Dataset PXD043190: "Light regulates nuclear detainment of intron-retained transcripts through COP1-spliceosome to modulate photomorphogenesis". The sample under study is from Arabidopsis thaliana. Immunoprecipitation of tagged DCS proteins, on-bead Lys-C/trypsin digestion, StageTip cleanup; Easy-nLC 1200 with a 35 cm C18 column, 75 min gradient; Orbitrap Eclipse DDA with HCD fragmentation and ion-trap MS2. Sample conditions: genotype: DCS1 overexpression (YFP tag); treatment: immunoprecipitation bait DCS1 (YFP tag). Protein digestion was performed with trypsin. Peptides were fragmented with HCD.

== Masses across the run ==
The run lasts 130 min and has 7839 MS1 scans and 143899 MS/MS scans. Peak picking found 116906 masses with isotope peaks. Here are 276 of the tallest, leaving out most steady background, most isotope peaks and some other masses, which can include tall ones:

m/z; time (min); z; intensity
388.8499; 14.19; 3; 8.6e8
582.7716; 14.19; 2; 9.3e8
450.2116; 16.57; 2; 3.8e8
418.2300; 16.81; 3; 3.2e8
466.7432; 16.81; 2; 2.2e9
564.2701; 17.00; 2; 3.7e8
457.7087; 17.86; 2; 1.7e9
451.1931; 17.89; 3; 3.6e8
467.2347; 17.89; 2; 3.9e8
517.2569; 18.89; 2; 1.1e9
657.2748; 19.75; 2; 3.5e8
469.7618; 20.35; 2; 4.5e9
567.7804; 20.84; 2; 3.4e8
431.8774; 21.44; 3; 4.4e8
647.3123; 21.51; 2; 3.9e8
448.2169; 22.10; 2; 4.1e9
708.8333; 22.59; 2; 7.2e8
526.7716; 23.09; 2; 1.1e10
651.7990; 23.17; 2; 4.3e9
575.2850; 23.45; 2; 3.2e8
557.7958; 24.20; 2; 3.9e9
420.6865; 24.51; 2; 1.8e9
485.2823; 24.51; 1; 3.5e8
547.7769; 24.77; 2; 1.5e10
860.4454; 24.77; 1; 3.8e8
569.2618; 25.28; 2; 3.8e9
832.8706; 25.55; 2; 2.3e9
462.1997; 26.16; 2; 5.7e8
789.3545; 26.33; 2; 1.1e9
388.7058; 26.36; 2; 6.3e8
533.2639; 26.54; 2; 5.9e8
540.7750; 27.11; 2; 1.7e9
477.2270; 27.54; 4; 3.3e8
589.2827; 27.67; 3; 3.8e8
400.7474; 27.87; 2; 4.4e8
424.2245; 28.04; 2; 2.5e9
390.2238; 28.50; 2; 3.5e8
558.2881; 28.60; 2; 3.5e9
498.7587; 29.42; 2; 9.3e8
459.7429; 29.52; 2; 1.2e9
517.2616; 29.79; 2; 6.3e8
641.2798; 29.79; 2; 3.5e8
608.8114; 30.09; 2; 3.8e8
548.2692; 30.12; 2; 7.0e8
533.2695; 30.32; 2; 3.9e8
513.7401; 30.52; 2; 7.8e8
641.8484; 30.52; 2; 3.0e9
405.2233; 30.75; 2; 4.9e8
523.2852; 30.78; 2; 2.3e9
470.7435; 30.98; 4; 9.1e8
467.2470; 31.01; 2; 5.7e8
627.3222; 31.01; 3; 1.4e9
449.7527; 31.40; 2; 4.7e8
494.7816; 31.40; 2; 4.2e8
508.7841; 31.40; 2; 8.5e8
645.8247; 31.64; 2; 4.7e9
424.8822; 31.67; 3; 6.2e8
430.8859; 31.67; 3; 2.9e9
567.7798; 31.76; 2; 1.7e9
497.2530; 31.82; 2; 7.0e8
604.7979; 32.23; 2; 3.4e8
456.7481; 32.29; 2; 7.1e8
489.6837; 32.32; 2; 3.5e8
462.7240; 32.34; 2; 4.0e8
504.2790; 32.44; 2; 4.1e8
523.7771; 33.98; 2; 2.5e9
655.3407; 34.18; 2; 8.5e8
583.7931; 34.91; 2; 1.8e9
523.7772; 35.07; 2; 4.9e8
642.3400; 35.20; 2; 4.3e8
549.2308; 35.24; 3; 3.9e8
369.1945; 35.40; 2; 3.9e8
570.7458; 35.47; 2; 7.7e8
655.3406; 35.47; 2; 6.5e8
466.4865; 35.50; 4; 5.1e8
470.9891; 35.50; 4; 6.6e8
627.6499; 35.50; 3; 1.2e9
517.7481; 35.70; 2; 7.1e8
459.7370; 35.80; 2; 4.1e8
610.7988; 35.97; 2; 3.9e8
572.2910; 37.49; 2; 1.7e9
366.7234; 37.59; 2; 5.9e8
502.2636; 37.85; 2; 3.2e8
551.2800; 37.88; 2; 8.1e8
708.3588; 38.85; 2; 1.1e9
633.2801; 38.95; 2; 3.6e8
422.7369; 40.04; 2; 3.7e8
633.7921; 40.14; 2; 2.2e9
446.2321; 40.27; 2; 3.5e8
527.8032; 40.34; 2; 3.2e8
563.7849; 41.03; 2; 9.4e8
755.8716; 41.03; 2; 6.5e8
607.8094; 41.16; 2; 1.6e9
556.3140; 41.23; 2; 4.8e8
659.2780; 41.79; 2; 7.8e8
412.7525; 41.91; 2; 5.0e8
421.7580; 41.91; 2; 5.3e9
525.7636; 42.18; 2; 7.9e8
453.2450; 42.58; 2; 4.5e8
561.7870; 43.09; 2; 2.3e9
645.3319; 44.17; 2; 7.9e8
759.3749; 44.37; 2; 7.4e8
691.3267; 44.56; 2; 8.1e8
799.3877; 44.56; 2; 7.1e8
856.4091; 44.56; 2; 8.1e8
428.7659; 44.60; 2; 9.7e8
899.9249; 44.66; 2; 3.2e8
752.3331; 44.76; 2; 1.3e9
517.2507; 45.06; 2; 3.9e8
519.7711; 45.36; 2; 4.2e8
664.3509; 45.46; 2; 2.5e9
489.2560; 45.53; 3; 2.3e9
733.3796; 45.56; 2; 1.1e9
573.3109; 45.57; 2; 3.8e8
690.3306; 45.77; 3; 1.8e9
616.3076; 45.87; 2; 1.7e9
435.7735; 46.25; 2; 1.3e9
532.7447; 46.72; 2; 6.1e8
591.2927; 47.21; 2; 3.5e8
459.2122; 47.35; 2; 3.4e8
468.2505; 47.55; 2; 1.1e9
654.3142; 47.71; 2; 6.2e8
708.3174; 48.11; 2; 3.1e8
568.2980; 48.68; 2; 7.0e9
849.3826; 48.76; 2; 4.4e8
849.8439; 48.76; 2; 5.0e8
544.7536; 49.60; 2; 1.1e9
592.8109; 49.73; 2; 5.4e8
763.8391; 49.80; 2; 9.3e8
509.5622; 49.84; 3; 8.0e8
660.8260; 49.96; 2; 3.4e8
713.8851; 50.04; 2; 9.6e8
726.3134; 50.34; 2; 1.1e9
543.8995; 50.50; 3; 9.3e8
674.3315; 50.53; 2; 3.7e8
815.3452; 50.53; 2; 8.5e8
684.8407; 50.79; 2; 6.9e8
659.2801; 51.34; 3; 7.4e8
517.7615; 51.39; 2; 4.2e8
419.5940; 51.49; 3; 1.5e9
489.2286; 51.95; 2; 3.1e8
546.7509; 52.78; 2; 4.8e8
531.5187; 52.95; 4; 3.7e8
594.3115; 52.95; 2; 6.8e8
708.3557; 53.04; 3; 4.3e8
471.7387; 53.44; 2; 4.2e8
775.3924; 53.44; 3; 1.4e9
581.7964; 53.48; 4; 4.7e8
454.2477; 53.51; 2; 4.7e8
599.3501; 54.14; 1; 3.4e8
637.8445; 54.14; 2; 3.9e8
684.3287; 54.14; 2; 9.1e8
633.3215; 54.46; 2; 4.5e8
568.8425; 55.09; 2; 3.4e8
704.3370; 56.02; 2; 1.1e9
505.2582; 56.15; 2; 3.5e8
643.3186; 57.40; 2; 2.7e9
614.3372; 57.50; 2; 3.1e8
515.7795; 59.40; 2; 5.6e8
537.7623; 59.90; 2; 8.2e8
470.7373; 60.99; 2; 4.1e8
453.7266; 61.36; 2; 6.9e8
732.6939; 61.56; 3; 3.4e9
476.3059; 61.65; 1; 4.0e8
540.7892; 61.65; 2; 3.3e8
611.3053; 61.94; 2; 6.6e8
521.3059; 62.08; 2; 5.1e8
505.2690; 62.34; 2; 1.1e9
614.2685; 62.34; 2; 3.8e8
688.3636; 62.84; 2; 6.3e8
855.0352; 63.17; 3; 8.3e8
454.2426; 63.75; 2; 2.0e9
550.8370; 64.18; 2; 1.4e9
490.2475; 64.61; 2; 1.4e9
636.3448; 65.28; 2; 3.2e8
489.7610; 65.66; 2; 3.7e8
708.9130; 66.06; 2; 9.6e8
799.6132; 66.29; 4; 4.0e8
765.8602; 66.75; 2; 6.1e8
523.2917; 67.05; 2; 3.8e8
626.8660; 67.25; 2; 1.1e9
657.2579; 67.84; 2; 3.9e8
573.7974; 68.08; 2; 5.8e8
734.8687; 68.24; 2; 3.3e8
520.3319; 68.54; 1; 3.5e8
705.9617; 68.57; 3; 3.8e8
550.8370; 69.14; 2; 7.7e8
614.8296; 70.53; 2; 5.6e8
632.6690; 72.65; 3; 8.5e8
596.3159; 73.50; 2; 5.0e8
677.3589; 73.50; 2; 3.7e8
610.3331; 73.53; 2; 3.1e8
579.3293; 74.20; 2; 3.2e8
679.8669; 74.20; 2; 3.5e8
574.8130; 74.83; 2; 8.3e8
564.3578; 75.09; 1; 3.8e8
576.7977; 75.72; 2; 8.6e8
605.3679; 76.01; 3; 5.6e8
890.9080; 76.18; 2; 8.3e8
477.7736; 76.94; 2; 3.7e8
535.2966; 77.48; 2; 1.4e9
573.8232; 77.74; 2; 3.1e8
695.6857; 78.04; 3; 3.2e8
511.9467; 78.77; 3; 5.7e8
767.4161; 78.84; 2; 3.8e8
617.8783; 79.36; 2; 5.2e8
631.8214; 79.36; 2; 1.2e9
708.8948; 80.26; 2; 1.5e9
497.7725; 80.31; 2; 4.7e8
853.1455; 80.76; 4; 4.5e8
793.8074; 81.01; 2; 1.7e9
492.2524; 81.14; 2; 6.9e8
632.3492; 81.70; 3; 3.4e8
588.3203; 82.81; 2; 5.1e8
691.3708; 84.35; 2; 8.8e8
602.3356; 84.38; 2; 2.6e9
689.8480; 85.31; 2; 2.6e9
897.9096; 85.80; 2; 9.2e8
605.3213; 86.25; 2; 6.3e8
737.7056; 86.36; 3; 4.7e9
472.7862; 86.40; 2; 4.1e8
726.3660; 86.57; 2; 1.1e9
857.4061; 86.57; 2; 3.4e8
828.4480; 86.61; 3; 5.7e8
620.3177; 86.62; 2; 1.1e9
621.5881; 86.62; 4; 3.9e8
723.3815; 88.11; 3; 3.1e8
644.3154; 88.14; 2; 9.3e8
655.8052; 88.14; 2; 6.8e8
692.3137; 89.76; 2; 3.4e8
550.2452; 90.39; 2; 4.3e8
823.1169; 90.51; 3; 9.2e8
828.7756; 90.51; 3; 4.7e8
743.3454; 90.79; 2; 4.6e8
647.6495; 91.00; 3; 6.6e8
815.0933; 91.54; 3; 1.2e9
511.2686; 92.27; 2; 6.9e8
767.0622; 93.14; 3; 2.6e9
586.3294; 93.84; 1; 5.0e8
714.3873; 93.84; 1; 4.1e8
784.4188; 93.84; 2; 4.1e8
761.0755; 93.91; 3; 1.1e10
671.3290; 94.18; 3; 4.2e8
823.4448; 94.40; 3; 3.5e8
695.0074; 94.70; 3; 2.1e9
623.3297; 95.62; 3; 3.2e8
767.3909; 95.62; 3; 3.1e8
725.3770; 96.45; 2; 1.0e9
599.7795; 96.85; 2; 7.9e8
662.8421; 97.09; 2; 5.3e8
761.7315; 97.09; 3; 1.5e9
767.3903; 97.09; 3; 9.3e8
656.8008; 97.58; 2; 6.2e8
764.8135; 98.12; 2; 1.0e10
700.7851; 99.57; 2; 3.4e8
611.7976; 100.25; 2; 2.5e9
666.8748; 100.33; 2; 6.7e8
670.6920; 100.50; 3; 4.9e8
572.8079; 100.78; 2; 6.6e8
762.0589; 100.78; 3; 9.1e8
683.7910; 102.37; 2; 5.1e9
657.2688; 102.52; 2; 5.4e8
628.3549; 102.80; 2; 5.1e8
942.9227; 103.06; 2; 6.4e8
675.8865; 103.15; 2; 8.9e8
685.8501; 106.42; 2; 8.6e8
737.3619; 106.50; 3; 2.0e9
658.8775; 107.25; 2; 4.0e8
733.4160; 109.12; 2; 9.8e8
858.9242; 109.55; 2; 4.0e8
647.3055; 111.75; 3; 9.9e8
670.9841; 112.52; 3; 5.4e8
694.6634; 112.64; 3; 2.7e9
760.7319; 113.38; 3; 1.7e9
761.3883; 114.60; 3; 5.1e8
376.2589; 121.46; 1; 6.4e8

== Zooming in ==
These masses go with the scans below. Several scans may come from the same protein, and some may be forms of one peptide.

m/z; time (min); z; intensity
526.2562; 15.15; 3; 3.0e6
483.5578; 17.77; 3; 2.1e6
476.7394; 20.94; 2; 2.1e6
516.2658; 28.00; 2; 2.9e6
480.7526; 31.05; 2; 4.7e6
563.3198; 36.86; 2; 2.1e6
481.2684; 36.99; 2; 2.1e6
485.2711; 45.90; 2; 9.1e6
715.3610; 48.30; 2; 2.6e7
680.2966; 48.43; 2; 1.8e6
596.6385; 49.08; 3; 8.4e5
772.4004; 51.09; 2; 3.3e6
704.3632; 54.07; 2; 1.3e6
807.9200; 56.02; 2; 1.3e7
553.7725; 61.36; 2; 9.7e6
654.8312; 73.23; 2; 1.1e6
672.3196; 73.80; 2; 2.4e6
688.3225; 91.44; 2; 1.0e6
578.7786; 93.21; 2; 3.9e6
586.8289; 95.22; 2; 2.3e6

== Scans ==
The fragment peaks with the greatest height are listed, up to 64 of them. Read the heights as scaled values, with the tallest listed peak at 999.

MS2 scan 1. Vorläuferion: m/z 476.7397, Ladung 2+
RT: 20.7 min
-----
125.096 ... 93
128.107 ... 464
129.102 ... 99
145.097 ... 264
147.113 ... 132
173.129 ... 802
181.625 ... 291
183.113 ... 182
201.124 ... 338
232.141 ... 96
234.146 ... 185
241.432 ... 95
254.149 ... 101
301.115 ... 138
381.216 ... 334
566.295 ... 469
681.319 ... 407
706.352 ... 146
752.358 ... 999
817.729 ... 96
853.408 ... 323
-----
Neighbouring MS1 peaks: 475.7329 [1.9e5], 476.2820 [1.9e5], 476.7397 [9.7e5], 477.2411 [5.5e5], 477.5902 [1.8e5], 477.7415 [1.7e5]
Peak labels: y1+ 147.113; y2+ 234.146; y3+ 381.216; y5+ 566.295; y6+ 681.319; y7+ 752.358; y8+ 853.408; b2+ 201.124; y1-H2O+ 129.102; b2-H2O+ 183.113; b3-H2O+ 254.149; a2+ 173.129; internal-DGQ 301.115
Possible peptides:
1. VTADGQFSK, probability 99%

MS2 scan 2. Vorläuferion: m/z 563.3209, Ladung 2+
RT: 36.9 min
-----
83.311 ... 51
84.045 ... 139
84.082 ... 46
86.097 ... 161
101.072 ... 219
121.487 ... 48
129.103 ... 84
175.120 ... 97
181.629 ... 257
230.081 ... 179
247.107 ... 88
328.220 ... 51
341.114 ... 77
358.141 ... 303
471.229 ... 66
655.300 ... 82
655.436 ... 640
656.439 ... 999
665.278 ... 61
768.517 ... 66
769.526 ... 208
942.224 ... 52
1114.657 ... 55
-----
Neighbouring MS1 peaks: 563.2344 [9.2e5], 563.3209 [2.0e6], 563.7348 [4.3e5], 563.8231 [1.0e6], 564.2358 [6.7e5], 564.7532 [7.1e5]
Peak labels: y1+ 175.120; y6+ 655.436; y6++ 328.220; y7+ 768.517; b2+ 230.081; b3+ 358.141; b4+ 471.229; b3-NH3+ 341.114; imm. Q-NH3 84.045; imm. K-NH3 84.082; imm. L/I 86.097; imm. Q 101.072
Possible peptides:
1. DNQLPAALKR, probability 85%

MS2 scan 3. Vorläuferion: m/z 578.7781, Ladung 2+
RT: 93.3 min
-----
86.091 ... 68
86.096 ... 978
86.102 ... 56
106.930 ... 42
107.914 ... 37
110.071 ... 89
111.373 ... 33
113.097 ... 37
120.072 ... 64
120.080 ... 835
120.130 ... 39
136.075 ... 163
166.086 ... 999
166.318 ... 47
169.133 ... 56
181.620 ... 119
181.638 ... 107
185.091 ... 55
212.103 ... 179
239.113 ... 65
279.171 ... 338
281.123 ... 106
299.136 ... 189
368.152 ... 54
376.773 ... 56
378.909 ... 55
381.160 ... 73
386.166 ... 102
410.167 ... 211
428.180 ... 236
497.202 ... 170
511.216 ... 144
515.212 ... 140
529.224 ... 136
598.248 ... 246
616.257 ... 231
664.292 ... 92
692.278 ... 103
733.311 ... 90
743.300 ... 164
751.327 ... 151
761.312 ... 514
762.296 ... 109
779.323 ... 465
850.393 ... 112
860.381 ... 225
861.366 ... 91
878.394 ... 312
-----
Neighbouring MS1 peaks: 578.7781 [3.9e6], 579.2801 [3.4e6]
Peak labels: y1+ 166.086; y2+ 279.171; b2+ 185.091; b3+ 299.136; b4+ 386.166; b5+ 515.212; b6+ 616.257; b7+ 779.323; b8+ 878.394; b3-H2O+ 281.123; b4-H2O+ 368.152; b5-H2O+ 497.202; b6-H2O+ 598.248; b7-H2O+ 761.312; b7-NH3+ 762.296; b8-H2O+ 860.381; b8-NH3+ 861.366; a7+ 751.327; a8+ 850.393; internal-PN 212.103; internal-PNSE 428.180; internal-PNSET 529.224; imm. L/I 86.096; imm. F 120.080; imm. Y 136.075
Possible peptides:
1. SPNSETYVIF, probability 99%

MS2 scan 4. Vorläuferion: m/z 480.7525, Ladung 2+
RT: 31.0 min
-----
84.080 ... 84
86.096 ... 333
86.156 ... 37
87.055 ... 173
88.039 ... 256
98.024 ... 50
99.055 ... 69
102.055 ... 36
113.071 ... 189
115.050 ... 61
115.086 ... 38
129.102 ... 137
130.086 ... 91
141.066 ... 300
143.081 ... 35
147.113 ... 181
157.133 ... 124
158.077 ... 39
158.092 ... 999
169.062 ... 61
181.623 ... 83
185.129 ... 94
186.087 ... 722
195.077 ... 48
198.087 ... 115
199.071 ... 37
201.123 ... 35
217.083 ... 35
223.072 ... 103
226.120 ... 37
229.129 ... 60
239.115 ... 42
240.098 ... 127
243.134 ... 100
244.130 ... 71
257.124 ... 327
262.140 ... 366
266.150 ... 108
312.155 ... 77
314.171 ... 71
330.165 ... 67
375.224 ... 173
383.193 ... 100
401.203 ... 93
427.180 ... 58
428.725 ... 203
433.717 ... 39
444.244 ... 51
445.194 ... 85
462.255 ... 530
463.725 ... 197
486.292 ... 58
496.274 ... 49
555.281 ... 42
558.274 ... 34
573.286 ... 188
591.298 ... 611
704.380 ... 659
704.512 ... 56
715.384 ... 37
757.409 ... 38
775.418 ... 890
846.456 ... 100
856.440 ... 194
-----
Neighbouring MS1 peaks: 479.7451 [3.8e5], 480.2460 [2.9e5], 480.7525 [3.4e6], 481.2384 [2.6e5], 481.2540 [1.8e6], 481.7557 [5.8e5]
Peak labels: y1+ 147.113; y2+ 262.140; y3+ 375.224; y4+ 462.255; y5+ 591.298; y6+ 704.380; y7+ 775.418; y8+ 846.456; b2+ 186.087; b3+ 257.124; y1-H2O+ 129.102; y1-NH3+ 130.086; y2-H2O+ 244.130; y4-H2O+ 444.244; y5-H2O+ 573.286; y7-H2O+ 757.409; b2-NH3+ 169.062; b3-H2O+ 239.115; b3-NH3+ 240.098; a1+ 87.055; a2+ 158.092; a3+ 229.129; internal-AA-CO 115.086; internal-AA 143.081; internal-AI-CO 157.133; internal-AI 185.129; internal-ES-H2O 199.071; internal-SL 201.123; internal-ES 217.083; internal-IE 243.134; internal-IES-H2O 312.155; internal-AIE 314.171; internal-IES 330.165; internal-AIES 401.203; internal-ESLD 445.194; imm. K-NH3 84.080; imm. L/I 86.096; imm. D 88.039; imm. E 102.055
Possible peptides:
1. NAAIESLDK, probability 99%

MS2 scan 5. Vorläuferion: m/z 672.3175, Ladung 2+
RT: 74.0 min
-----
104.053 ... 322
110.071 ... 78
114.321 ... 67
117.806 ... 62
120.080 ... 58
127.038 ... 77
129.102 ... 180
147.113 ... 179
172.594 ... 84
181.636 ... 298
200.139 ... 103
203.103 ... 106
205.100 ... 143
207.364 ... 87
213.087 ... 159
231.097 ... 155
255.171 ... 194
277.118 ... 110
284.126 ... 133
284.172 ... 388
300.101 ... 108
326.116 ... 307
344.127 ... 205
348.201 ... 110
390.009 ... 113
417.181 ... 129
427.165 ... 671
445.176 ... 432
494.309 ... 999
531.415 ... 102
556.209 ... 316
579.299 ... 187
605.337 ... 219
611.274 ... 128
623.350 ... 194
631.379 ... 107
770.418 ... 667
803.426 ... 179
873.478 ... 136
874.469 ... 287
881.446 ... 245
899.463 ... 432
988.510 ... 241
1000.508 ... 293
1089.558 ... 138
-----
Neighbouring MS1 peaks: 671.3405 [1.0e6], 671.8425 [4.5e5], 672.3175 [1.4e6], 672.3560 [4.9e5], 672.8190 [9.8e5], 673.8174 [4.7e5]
Peak labels: y1+ 147.113; y2+ 284.172; y4+ 494.309; y5+ 623.350; y6+ 770.418; y7+ 899.463; y8+ 1000.508; b2+ 213.087; b3+ 344.127; b4+ 445.176; y1-H2O+ 129.102; y5-H2O+ 605.337; y7-H2O+ 881.446; b3-H2O+ 326.116; b4-H2O+ 427.165; b5-H2O+ 556.209; a4+ 417.181; internal-TE-CO 203.103; internal-TE 231.097; internal-EF 277.118; internal-PLH 348.201; imm. M 104.053; imm. H 110.071; imm. F 120.080
Possible peptides:
1. [Gln->pyro-Glu]-QTMTEFEPLHK, probability 99%

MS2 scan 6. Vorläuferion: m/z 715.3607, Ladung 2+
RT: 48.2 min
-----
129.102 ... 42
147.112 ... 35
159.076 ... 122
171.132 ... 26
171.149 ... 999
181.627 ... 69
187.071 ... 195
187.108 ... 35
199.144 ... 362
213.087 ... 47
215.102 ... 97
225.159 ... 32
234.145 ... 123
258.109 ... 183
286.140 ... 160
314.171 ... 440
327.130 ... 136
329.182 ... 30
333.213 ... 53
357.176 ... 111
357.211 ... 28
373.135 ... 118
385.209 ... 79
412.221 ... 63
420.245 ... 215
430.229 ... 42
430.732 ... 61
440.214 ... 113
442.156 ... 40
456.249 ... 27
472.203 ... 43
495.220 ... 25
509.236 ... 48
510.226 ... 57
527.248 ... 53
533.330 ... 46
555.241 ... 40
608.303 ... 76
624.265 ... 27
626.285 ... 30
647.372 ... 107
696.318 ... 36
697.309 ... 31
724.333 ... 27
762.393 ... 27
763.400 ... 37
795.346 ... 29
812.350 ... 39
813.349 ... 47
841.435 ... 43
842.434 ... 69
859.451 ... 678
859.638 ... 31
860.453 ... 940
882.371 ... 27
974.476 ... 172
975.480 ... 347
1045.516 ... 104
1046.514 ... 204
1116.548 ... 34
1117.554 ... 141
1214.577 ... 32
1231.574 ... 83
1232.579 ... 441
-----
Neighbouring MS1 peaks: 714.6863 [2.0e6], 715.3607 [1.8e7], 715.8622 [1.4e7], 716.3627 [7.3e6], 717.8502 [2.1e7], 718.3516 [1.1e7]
Peak labels: y1+ 147.112; y2+ 234.145; y3+ 333.213; y4+ 420.245; y5+ 533.330; y6+ 647.372; y7+ 762.393; y8+ 859.451; y8++ 430.229; y9+ 974.476; y10+ 1045.516; y11+ 1116.548; y12+ 1231.574; b2+ 199.144; b3+ 314.171; b4+ 385.209; b5+ 456.249; y1-H2O+ 129.102; y8-H2O+ 841.435; y8-NH3+ 842.434; a2+ 171.149; a4+ 357.211; internal-DA-CO 159.076; internal-DA 187.071; internal-SV 187.108; internal-DP 213.087; internal-VD 215.102; internal-DAA 258.109; internal-VDA 286.140; internal-PDN 327.130; internal-VDAA 357.176; internal-DAAD 373.135; internal-PDNL 440.214; internal-DPDN 442.156; internal-PDNLS 527.248
Possible peptides:
1. VVDAADPDNLSVSK, probability 99%

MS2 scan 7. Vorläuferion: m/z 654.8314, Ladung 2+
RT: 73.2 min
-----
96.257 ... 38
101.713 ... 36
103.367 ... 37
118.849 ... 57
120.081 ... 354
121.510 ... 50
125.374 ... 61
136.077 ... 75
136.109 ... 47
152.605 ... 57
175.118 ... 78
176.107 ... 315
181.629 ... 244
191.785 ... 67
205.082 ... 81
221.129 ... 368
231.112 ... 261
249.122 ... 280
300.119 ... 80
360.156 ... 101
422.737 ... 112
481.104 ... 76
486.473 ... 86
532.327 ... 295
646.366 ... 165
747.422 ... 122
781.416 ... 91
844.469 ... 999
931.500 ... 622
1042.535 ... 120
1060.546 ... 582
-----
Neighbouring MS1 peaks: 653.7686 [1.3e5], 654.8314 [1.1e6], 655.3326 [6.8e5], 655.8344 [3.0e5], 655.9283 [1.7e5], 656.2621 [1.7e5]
Peak labels: y1+ 175.118; y4+ 532.327; y5+ 646.366; y6+ 747.422; y7+ 844.469; y7++ 422.737; y8+ 931.500; y9+ 1060.546; b2+ 249.122; y9-H2O+ 1042.535; b2-H2O+ 231.112; b3-H2O+ 360.156; a2+ 221.129; imm. F 120.081
Possible peptides:
1. FTESPTNPFLR, probability 99%

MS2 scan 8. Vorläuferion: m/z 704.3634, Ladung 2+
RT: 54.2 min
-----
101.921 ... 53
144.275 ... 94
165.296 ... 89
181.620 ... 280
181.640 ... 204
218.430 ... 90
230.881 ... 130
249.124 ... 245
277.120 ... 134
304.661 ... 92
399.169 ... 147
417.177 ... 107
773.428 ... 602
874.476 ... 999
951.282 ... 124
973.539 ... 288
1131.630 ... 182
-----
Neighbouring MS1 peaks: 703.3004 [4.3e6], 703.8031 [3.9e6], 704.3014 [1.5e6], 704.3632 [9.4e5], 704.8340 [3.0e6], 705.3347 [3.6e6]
Peak labels: y8+ 773.428; y9+ 874.476; y10+ 973.539; y12+ 1131.630; b2+ 277.120; b4-H2O+ 417.177; a2+ 249.124
Possible peptides:
1. EFSAVTGNTGAVVR, probability 90%

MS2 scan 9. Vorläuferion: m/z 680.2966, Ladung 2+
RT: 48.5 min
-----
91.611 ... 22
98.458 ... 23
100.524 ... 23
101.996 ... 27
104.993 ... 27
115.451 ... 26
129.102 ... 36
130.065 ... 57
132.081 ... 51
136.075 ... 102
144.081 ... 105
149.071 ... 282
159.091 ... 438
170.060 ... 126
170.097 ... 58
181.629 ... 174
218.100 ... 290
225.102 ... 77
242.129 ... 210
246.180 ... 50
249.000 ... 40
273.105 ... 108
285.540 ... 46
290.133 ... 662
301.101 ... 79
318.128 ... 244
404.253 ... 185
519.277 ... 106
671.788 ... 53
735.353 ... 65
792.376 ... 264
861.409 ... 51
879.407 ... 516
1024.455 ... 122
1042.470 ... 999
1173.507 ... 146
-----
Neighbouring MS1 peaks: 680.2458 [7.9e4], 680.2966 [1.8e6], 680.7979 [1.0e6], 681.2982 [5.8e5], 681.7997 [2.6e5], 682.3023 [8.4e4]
Peak labels: y2+ 246.180; y4+ 404.253; y5+ 519.277; y7+ 735.353; y8+ 792.376; y9+ 879.407; y10+ 1042.470; y11+ 1173.507; b2+ 318.128; y1-H2O+ 129.102; y10-H2O+ 1024.455; a2+ 290.133; precursor-NH3++ 671.788; imm. Y 136.075; imm. W 159.091
Possible peptides:
1. WMYSGSEDGTVK, probability 99%

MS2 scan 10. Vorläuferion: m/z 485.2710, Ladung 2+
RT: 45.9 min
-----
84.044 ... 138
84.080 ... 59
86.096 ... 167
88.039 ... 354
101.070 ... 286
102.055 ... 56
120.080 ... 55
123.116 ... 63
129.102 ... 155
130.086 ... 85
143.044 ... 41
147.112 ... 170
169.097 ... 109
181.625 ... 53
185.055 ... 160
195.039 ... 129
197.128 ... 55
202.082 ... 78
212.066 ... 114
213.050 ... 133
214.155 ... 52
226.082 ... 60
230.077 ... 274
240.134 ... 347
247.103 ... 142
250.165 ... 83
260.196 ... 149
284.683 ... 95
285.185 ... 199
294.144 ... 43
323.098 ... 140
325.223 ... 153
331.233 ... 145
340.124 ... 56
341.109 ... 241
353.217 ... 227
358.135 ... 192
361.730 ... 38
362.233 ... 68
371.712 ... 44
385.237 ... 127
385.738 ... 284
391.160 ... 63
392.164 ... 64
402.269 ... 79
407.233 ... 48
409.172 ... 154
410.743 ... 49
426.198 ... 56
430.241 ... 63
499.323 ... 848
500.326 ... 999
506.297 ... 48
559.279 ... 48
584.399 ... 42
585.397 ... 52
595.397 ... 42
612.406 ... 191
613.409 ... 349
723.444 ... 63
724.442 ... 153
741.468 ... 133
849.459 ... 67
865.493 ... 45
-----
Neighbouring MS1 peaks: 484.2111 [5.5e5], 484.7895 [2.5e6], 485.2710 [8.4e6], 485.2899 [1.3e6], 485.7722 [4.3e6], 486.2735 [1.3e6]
Relative to scan 2, the neutral mass is about 156.10 Da lighter. The peaks in common include scan 2's b2+ and b3+. Moved by the same mass, divided by the ion's charge: that scan's y6++ to 250.165 (y5++ here), y7+ to 612.406 (y6+ here).
Peak labels: y1+ 147.112; y2+ 260.196; y3+ 331.233; y4+ 402.269; y5+ 499.323; y5++ 250.165; y6+ 612.406; b2+ 230.077; b3+ 358.135; y1-H2O+ 129.102; y1-NH3+ 130.086; y7-NH3+ 723.444; b2-H2O+ 212.066; b2-NH3+ 213.050; b3-H2O+ 340.124; b3-NH3+ 341.109; a1+ 88.039; a2+ 202.082; internal-PAA 240.134; internal-LPAA 353.217; imm. Q-NH3 84.044; imm. K-NH3 84.080; imm. L/I 86.096; imm. Q 101.070
Possible peptides:
1. DNQLPAALK, probability 99%

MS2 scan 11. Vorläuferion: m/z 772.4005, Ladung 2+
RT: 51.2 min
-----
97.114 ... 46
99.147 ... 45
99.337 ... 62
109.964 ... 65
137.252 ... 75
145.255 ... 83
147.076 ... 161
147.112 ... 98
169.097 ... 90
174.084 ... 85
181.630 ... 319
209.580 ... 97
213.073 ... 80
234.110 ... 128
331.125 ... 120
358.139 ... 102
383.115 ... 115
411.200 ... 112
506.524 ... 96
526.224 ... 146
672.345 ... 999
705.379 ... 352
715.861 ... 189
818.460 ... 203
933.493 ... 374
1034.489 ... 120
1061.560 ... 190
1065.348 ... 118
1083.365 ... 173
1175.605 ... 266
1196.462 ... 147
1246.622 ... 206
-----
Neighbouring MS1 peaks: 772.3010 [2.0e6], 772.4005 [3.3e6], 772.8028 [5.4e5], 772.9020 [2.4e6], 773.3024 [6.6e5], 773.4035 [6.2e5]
Peak labels: y1+ 147.112; y7+ 705.379; y8+ 818.460; y9+ 933.493; y10+ 1061.560; y11+ 1175.605; y12+ 1246.622; y13++ 672.345; y14++ 715.861; internal-PA 169.097; internal-NQD 358.139; internal-PANQ 411.200; internal-PANQD 526.224
Possible peptides:
1. ISPANQDIATSDAIK, probability 50%
2. ISPANQDLATSDAIK, probability 50%
Mass alone cannot separate the I and L versions.

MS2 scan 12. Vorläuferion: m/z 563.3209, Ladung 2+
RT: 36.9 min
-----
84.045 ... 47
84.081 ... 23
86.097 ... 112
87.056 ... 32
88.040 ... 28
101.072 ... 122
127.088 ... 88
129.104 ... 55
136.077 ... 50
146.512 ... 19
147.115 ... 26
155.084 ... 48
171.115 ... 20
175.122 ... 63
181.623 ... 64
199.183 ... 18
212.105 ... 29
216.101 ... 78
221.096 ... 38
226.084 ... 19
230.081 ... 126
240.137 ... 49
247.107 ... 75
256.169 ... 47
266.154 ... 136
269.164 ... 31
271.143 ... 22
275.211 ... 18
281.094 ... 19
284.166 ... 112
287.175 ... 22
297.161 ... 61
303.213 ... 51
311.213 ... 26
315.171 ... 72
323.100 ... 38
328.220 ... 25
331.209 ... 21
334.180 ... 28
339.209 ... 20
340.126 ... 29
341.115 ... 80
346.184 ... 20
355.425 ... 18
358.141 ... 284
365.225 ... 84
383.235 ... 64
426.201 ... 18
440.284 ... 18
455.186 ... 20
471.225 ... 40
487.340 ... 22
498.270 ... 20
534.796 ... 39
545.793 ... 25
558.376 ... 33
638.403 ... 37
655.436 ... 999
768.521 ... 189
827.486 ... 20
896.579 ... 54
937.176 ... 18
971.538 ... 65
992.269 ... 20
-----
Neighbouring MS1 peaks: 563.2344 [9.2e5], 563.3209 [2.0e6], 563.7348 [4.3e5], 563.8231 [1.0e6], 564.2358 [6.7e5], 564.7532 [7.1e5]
The same precursor as scan 2 and at about the same time. Recurring here: scan 2's b2+, b3+, b4+, y1+, y6+, y6++ and y7+.
Peak labels: y1+ 175.122; y2+ 303.213; y4+ 487.340; y5+ 558.376; y6+ 655.436; y6++ 328.220; y7+ 768.521; y8+ 896.579; b2+ 230.081; b3+ 358.141; b4+ 471.225; y6-NH3+ 638.403; y8-NH3++ 440.284; b3-H2O+ 340.126; b3-NH3+ 341.115; a1+ 88.040; internal-PAA 240.137; internal-AAL 256.169; internal-QLP 339.209; imm. Q-NH3 84.045; imm. K-NH3 84.081; imm. L/I 86.097; imm. N 87.056; imm. Q 101.072
Possible peptides:
1. DNQLPAALKR, probability 99%

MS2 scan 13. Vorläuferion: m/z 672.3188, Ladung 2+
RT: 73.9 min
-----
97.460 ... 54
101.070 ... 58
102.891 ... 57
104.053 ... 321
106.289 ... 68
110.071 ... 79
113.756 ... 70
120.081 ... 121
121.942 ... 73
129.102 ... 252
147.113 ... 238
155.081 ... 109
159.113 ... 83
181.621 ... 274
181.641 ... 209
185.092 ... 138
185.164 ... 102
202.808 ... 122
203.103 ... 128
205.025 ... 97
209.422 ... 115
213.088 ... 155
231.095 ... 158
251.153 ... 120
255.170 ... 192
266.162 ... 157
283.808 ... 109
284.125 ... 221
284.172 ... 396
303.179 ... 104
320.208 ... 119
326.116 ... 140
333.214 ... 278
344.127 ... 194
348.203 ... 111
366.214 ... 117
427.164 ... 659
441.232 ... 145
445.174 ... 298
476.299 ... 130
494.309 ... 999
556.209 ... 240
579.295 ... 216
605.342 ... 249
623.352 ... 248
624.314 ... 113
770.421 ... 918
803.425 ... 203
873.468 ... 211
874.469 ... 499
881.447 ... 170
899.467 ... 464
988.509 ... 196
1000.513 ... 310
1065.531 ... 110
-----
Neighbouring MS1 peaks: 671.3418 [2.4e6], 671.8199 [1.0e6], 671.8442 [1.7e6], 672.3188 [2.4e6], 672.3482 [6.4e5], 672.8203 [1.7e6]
Same precursor as scan 5 and at about the same time. Recurring here: that scan's b4+, y1+, y2+, y4+, y5+, y6+, y7+ and y8+.
Peak labels: y1+ 147.113; y2+ 284.172; y4+ 494.309; y5+ 623.352; y6+ 770.421; y7+ 899.467; y8+ 1000.513; b2+ 213.088; b3+ 344.127; b4+ 445.174; y1-H2O+ 129.102; y2-H2O+ 266.162; y4-H2O+ 476.299; y5-H2O+ 605.342; y7-H2O+ 881.447; y7-H2O++ 441.232; b3-H2O+ 326.116; b4-H2O+ 427.164; b5-H2O+ 556.209; a2+ 185.092; internal-PLH 348.203; imm. Q 101.070; imm. M 104.053; imm. H 110.071; imm. F 120.081
Possible peptides:
1. [Gln->pyro-Glu]-QTMTEFEPLHK, probability 99%

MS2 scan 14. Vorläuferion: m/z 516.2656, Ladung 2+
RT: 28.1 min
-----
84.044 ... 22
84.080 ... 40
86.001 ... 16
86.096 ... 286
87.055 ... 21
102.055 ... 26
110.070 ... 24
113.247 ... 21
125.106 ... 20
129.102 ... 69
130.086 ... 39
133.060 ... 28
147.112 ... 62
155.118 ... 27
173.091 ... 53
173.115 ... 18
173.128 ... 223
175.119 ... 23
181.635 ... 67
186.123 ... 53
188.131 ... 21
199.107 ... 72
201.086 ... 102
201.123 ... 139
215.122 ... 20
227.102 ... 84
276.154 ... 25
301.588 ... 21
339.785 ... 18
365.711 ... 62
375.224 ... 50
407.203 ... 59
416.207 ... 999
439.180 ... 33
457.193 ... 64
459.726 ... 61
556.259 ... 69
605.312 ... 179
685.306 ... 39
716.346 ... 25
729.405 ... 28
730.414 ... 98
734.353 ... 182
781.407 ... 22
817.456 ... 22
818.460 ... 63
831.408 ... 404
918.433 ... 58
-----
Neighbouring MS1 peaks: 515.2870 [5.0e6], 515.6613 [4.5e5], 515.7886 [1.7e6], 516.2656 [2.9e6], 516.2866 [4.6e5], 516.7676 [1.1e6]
Peak labels: y1+ 147.112; y2+ 276.154; y3+ 375.224; y5+ 605.312; y6+ 734.353; y7+ 831.408; y7++ 416.207; y8+ 918.433; y8++ 459.726; b2+ 201.123; y1-H2O+ 129.102; y1-NH3+ 130.086; y6-H2O+ 716.346; y7-H2O++ 407.203; a2+ 173.128; internal-PE-CO 199.107; internal-PE 227.102; internal-PETE 457.193; internal-PETEV 556.259; internal-PETEVE 685.306; imm. E-H2O 84.044; imm. K-NH3 84.080; imm. L/I 86.096; imm. E 102.055
Possible peptides:
1. LSPETEVEK, probability 99%

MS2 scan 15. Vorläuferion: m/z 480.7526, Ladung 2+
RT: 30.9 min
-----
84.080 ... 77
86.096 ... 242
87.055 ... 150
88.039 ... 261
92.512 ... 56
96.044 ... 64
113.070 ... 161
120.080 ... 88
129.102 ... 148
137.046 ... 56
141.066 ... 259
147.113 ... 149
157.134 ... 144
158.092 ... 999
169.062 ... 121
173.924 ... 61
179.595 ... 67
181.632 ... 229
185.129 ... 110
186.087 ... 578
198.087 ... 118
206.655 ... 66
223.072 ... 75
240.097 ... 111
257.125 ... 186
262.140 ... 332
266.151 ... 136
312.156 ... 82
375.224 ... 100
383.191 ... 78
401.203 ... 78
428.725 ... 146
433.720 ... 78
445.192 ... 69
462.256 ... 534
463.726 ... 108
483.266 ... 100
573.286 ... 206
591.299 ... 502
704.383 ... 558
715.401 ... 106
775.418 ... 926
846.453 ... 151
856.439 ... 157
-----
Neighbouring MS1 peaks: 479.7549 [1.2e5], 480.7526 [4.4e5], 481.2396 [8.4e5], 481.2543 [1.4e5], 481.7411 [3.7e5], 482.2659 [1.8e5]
Same precursor as scan 4 and at about the same time. Recurring here: that scan's y1+, y2+, y3+, y4+, y5+, y6+, y7+ and y8+.
Peak labels: y1+ 147.113; y2+ 262.140; y3+ 375.224; y4+ 462.256; y5+ 591.299; y6+ 704.383; y7+ 775.418; y8+ 846.453; b2+ 186.087; b3+ 257.125; y1-H2O+ 129.102; y5-H2O+ 573.286; b2-NH3+ 169.062; b3-NH3+ 240.097; a1+ 87.055; a2+ 158.092; internal-AI-CO 157.134; internal-AI 185.129; internal-AIES 401.203; internal-ESLD 445.192; imm. K-NH3 84.080; imm. L/I 86.096; imm. D 88.039
Possible peptides:
1. NAAIESLDK, probability 99%

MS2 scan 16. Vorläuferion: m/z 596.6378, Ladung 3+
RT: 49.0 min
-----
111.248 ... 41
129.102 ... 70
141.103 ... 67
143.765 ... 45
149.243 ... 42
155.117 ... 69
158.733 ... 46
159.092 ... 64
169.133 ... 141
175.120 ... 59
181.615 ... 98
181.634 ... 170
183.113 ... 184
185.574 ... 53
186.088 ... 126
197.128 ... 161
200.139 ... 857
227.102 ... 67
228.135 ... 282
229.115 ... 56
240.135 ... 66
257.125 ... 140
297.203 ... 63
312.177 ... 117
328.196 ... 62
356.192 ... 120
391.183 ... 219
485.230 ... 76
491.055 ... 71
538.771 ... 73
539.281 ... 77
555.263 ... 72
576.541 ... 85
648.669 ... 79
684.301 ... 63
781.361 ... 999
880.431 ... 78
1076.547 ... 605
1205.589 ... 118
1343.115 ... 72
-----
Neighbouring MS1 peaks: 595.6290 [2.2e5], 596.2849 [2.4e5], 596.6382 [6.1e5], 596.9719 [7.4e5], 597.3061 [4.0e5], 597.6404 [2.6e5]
Peak labels: y1+ 175.120; y2+ 312.177; y4+ 555.263; y5+ 684.301; y6+ 781.361; y6++ 391.183; y7+ 880.431; y9+ 1076.547; y9++ 538.771; y10+ 1205.589; b2+ 228.135; b4+ 356.192; a2+ 200.139; a4+ 328.196; internal-PV-CO 169.133; internal-GQ 186.088; internal-PV 197.128; internal-EP 227.102; internal-AGQ 257.125
Possible peptides:
1. NIAGQVEPVVPENEHR, probability 99%

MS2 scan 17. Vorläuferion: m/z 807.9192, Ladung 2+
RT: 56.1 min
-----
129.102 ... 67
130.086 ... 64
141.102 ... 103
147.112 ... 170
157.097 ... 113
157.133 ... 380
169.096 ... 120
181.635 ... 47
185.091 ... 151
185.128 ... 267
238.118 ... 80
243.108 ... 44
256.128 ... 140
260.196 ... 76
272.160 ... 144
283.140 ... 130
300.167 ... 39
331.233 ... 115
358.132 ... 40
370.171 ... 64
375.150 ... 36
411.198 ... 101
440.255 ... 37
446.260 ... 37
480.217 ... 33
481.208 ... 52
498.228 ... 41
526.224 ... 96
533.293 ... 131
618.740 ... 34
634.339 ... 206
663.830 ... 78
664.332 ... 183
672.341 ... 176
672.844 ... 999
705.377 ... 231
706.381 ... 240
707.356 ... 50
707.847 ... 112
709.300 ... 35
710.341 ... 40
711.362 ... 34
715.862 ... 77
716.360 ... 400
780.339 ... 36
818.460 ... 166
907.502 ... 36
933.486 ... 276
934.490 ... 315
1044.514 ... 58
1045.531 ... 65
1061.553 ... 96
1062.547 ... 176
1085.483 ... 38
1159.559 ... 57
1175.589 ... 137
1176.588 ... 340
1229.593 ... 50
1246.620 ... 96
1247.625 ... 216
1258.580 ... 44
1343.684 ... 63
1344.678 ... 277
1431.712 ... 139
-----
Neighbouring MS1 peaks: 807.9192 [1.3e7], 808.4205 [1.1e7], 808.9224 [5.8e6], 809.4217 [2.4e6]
Peak labels: y1+ 147.112; y2+ 260.196; y3+ 331.233; y4+ 446.260; y5+ 533.293; y6+ 634.339; y7+ 705.377; y8+ 818.460; y9+ 933.486; y10+ 1061.553; y11+ 1175.589; y12+ 1246.620; y13+ 1343.684; y13++ 672.341; y14++ 715.862; b2+ 185.128; b3+ 272.160; b5+ 440.255; y1-H2O+ 129.102; y1-NH3+ 130.086; y10-NH3+ 1044.514; y12-NH3+ 1229.593; y13-NH3++ 663.830; b7-H2O+ 664.332; a2+ 157.133; internal-PA-CO 141.102; internal-SP-CO 157.097; internal-PA 169.096; internal-SP 185.091; internal-SPA-H2O 238.118; internal-NQ 243.108; internal-SPA 256.128; internal-PAN 283.140; internal-NQD 358.132; internal-SPAN 370.171; internal-ATSD 375.150; internal-PANQ 411.198; internal-PANQD 526.224; y9+ M+1 934.490
Possible peptides:
1. AISPANQDIATSDAIK, probability 50%
2. AISPANQDLATSDAIK, probability 50%
Mass alone cannot separate the I and L versions.

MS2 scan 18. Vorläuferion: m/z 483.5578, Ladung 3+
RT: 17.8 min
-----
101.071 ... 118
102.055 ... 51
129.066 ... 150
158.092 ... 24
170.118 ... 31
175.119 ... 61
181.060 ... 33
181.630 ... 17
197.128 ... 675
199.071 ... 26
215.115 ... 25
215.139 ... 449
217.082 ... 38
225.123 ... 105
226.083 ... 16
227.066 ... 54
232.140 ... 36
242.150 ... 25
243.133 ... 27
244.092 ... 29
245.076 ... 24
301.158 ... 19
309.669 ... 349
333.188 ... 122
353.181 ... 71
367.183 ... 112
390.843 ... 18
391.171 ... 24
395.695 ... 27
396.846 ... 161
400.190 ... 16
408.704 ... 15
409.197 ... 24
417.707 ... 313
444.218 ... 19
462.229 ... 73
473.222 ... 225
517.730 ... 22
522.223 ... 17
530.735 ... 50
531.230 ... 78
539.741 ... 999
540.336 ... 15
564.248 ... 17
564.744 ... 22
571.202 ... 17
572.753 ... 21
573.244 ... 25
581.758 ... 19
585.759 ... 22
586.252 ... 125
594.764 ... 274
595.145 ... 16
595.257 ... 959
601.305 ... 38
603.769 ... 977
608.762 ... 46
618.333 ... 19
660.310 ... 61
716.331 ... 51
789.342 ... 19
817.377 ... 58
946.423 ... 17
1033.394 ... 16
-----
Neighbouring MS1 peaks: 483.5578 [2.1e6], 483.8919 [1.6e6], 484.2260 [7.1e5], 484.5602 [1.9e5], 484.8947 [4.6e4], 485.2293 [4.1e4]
Peak labels: y1+ 175.119; y2+ 232.140; y3+ 333.188; y4+ 462.229; y5+ 618.333; y5++ 309.669; y6++ 367.183; y7++ 417.707; y9++ 539.741; y10++ 603.769; y11++ 660.310; b2+ 243.133; y1-NH3+ 158.092; y2-NH3+ 215.115; y4-H2O+ 444.218; y5-NH3+ 601.305; y5-NH3++ 301.158; y6-NH3+ 716.331; y7-NH3+ 817.377; y7-H2O++ 408.704; y7-NH3++ 409.197; y8-NH3+ 946.423; y8-H2O++ 473.222; y9-H2O++ 530.735; y9-NH3++ 531.230; y10-H2O++ 594.764; y10-NH3++ 595.257; b2-H2O+ 225.123; b3-H2O+ 353.181; a1+ 102.055; a2+ 215.139; internal-TD-H2O 199.071; internal-TD 217.082; internal-DE-H2O 227.066; internal-IQ 242.150; internal-QD 244.092; internal-DE 245.076; imm. Q 101.071
Possible peptides:
1. EIQDETDRETGR, probability 99%

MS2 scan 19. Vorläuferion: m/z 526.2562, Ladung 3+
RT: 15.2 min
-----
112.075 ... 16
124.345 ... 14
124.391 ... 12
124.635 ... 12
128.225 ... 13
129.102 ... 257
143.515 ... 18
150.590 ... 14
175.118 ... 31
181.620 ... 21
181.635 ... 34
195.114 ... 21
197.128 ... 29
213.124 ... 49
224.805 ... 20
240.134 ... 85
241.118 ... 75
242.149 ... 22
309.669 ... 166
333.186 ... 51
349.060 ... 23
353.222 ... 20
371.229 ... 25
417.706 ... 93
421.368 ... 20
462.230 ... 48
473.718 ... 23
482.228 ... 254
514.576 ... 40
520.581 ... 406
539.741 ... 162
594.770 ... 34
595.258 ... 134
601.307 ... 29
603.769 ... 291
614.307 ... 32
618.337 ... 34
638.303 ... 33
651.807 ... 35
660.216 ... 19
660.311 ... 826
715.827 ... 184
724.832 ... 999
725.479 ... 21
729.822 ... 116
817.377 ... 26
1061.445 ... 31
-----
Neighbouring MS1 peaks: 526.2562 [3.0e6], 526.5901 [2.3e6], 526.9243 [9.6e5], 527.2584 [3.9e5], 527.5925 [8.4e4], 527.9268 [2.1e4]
Relative to scan 18, this peptide measures about 128.10 Da heavier. Shared peaks include that scan's y3+, y4+, y5+, y5++, y7++, y9++, y10++ and y11++. Moved by the same mass: that scan's b2+ to 371.229 (b3+ here).
Peak labels: y1+ 175.118; y3+ 333.186; y4+ 462.230; y5+ 618.337; y5++ 309.669; y7++ 417.706; y8++ 482.228; y9++ 539.741; y10++ 603.769; y11++ 660.311; y12++ 724.832; b3+ 371.229; b5+ 614.307; y5-NH3+ 601.307; y7-NH3+ 817.377; y8-NH3++ 473.718; y9-NH3+ 1061.445; y10-H2O++ 594.770; y10-NH3++ 595.258; y12-H2O++ 715.827; b2-H2O+ 240.134; b2-NH3+ 241.118; b3-H2O+ 353.222; precursor-NH3+++ 520.581; internal-IQ 242.149
Possible peptides:
1. KEIQDETDRETGR, probability 99%

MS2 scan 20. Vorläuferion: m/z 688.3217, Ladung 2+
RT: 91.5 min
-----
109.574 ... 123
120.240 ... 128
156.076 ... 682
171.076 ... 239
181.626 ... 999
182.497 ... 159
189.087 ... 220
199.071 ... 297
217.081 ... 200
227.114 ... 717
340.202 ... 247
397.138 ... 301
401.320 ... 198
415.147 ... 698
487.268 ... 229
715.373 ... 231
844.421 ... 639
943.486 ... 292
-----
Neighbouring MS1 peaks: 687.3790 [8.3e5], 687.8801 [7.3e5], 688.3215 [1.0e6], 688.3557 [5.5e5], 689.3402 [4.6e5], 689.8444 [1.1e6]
Peak labels: y1+ 156.076; y2+ 227.114; y3+ 340.202; y4+ 487.268; y6+ 715.373; y7+ 844.421; y8+ 943.486; b2+ 217.081; b2-H2O+ 199.071; b4-H2O+ 415.147; a2+ 189.087
Possible peptides:
1. ESTDVEDLFIAH, probability 99%

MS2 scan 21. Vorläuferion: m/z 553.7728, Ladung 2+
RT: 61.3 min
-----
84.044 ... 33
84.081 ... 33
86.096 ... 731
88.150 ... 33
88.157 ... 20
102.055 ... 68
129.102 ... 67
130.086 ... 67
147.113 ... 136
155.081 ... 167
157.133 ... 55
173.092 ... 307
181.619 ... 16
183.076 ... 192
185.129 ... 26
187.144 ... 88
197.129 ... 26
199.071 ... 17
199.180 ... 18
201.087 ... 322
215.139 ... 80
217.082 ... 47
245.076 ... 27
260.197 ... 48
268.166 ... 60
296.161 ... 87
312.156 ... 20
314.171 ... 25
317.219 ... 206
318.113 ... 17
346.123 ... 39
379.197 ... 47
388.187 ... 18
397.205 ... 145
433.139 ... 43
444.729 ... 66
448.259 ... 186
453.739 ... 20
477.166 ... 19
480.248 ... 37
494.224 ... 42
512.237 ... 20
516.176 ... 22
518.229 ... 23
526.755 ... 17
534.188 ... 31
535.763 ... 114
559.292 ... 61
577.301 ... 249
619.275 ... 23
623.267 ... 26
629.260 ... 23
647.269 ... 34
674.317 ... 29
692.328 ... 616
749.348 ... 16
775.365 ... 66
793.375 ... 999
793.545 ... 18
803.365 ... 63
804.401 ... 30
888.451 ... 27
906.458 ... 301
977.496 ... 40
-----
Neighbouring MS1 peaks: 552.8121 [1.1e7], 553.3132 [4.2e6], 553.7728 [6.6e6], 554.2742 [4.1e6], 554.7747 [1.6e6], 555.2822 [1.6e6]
Peak labels: y1+ 147.113; y2+ 260.197; y3+ 317.219; y4+ 448.259; y5+ 577.301; y6+ 692.328; y7+ 793.375; y8+ 906.458; y9+ 977.496; b2+ 201.087; b3+ 314.171; y1-H2O+ 129.102; y1-NH3+ 130.086; y5-H2O+ 559.292; y6-H2O+ 674.317; y7-H2O+ 775.365; y7-H2O++ 388.187; y8-H2O+ 888.451; y8-H2O++ 444.729; y9-H2O++ 480.248; b2-H2O+ 183.076; b3-H2O+ 296.161; b4-H2O+ 397.205; b5-H2O+ 512.237; a1+ 102.055; a2+ 173.092; internal-AL-CO 157.133; internal-AL 185.129; internal-LT-CO 187.144; internal-LT-H2O 197.129; internal-TD-H2O 199.071; internal-LT 215.139; internal-TD 217.082; internal-DE 245.076; internal-EMG 318.113; internal-TDE 346.123; internal-DEMG 433.139; internal-TDEM 477.166; imm. E-H2O 84.044; imm. K-NH3 84.081; imm. L/I 86.096
Possible peptides:
1. EALTDEMGLK, probability 99%

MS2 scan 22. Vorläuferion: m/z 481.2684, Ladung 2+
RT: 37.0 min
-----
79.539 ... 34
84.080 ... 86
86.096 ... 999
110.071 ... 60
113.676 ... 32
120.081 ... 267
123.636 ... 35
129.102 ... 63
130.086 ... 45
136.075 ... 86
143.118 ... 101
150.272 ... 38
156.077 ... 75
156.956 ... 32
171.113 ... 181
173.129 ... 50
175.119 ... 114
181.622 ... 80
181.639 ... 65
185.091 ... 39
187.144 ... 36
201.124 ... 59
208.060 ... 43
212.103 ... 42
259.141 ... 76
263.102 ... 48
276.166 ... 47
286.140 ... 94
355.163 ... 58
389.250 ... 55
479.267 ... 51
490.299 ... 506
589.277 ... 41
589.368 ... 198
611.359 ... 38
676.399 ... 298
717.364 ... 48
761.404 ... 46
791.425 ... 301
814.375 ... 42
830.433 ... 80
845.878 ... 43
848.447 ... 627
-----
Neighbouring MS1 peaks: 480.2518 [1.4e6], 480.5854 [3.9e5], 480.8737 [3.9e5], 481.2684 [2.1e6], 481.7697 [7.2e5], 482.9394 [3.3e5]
Peak labels: y1+ 175.119; y2+ 276.166; y3+ 389.250; y4+ 490.299; y5+ 589.368; y6+ 676.399; y7+ 791.425; y8+ 848.447; b2+ 171.113; b3+ 286.140; y2-NH3+ 259.141; y8-H2O+ 830.433; b4-H2O+ 355.163; a2+ 143.118; internal-VT-CO 173.129; internal-VT 201.124; imm. L/I 86.096
Possible peptides:
1. LGDSVTITR, probability 99%

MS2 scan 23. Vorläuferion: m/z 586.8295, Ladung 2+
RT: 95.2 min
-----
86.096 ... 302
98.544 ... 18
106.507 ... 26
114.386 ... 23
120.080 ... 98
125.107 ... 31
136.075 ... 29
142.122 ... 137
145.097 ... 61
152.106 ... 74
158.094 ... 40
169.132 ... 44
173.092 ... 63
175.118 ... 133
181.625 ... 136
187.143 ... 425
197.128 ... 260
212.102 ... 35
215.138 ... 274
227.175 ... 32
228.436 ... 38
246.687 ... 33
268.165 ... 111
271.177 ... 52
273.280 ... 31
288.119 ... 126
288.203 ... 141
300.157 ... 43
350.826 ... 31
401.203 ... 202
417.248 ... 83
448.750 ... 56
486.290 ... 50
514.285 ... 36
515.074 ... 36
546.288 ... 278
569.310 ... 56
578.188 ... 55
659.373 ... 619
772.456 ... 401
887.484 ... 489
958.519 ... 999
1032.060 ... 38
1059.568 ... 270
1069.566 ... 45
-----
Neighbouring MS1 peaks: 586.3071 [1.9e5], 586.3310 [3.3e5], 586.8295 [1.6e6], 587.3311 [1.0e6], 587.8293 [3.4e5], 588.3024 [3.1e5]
Peak labels: y1+ 175.118; y2+ 288.203; y3+ 417.248; y4+ 546.288; y5+ 659.373; y6+ 772.456; y7+ 887.484; y8+ 958.519; y9+ 1059.568; b2+ 215.138; b4+ 401.203; b5+ 514.285; y1-NH3+ 158.094; y2-NH3+ 271.177; b2-H2O+ 197.128; b3-H2O+ 268.165; a2+ 187.143; a5+ 486.290; internal-TA-CO 145.097; internal-TA 173.092; internal-IL 227.175; internal-TAD 288.119; internal-ADI 300.157; imm. L/I 86.096
Possible peptides:
1. LTADILEELR, probability 99%

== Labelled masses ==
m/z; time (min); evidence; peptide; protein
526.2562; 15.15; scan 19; KEIQDETDRETGR; DRP1A
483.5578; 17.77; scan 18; EIQDETDRETGR; DRP1A
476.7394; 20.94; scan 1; VTADGQFSK; RPL22B (or a close relative)
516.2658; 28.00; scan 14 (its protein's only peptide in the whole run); LSPETEVEK; hypothetical protein (A0A7G2FJ24) (rests on one peptide)
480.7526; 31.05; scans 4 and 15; NAAIESLDK; DRP1A
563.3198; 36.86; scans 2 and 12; DNQLPAALKR; DRP1A
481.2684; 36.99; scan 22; LGDSVTITR; RPL22B
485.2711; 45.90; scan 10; DNQLPAALK; DRP1A (or a close relative)
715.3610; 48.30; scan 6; VVDAADPDNLSVSK; ARL8B (or a close relative)
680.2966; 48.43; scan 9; WMYSGSEDGTVK; LST8-1
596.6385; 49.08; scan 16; NIAGQVEPVVPENEHR; Classical AGP protein (Q9LYG2)
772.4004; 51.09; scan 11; ISPANQDIATSDAIK (I or L uncertain); DRP1A (or a close relative)
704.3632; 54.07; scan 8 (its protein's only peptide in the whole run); EFSAVTGNTGAVVR; VAMP714 (rests on one peptide)
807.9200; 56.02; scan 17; AISPANQDIATSDAIK (I or L uncertain); DRP1A (or a close relative)
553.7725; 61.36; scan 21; EALTDEMGLK; ARL8B
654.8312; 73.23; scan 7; FTESPTNPFLR; CGS1 (or a close relative)
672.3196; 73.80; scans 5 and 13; [Gln->pyro-Glu]-QTMTEFEPLHK; LST8-1 (or a close relative)
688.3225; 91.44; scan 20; ESTDVEDLFIAH; XYLA
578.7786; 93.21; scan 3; SPNSETYVIF; At4g10480
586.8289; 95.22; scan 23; LTADILEELR; MRS2-11

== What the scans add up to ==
- Scans 1 and 22: 2 peptides of Large ribosomal subunit protein eL22z (RPL22B, Q9M9W1). These scans cover residues 53-61 and 68-76 of its 124 residues. 1 of the peptides could also come from a close relative.
- Scans 2, 4, 10, 11, 12, 15, 17, 18 and 19: 7 peptides of Phragmoplastin DRP1A (DRP1A, P42697). These scans cover residues 105-117, 179-194, 365-374 and 459-467 of its 610 residues. 3 of the peptides could also come from a close relative.
- Scans 5, 9 and 13: 2 peptides of Target of rapamycin complex subunit LST8-1 (LST8-1, Q9LV27). These scans cover residues 92-103 and 196-206 of its 305 residues. 1 of the peptides could also come from a close relative.
- Scans 6 and 21: 2 peptides of ADP-ribosylation factor-like protein 8b (ARL8B, Q93Y31). These scans cover residues 94-107 and 140-149 of its 184 residues. 1 of the peptides could also come from a close relative.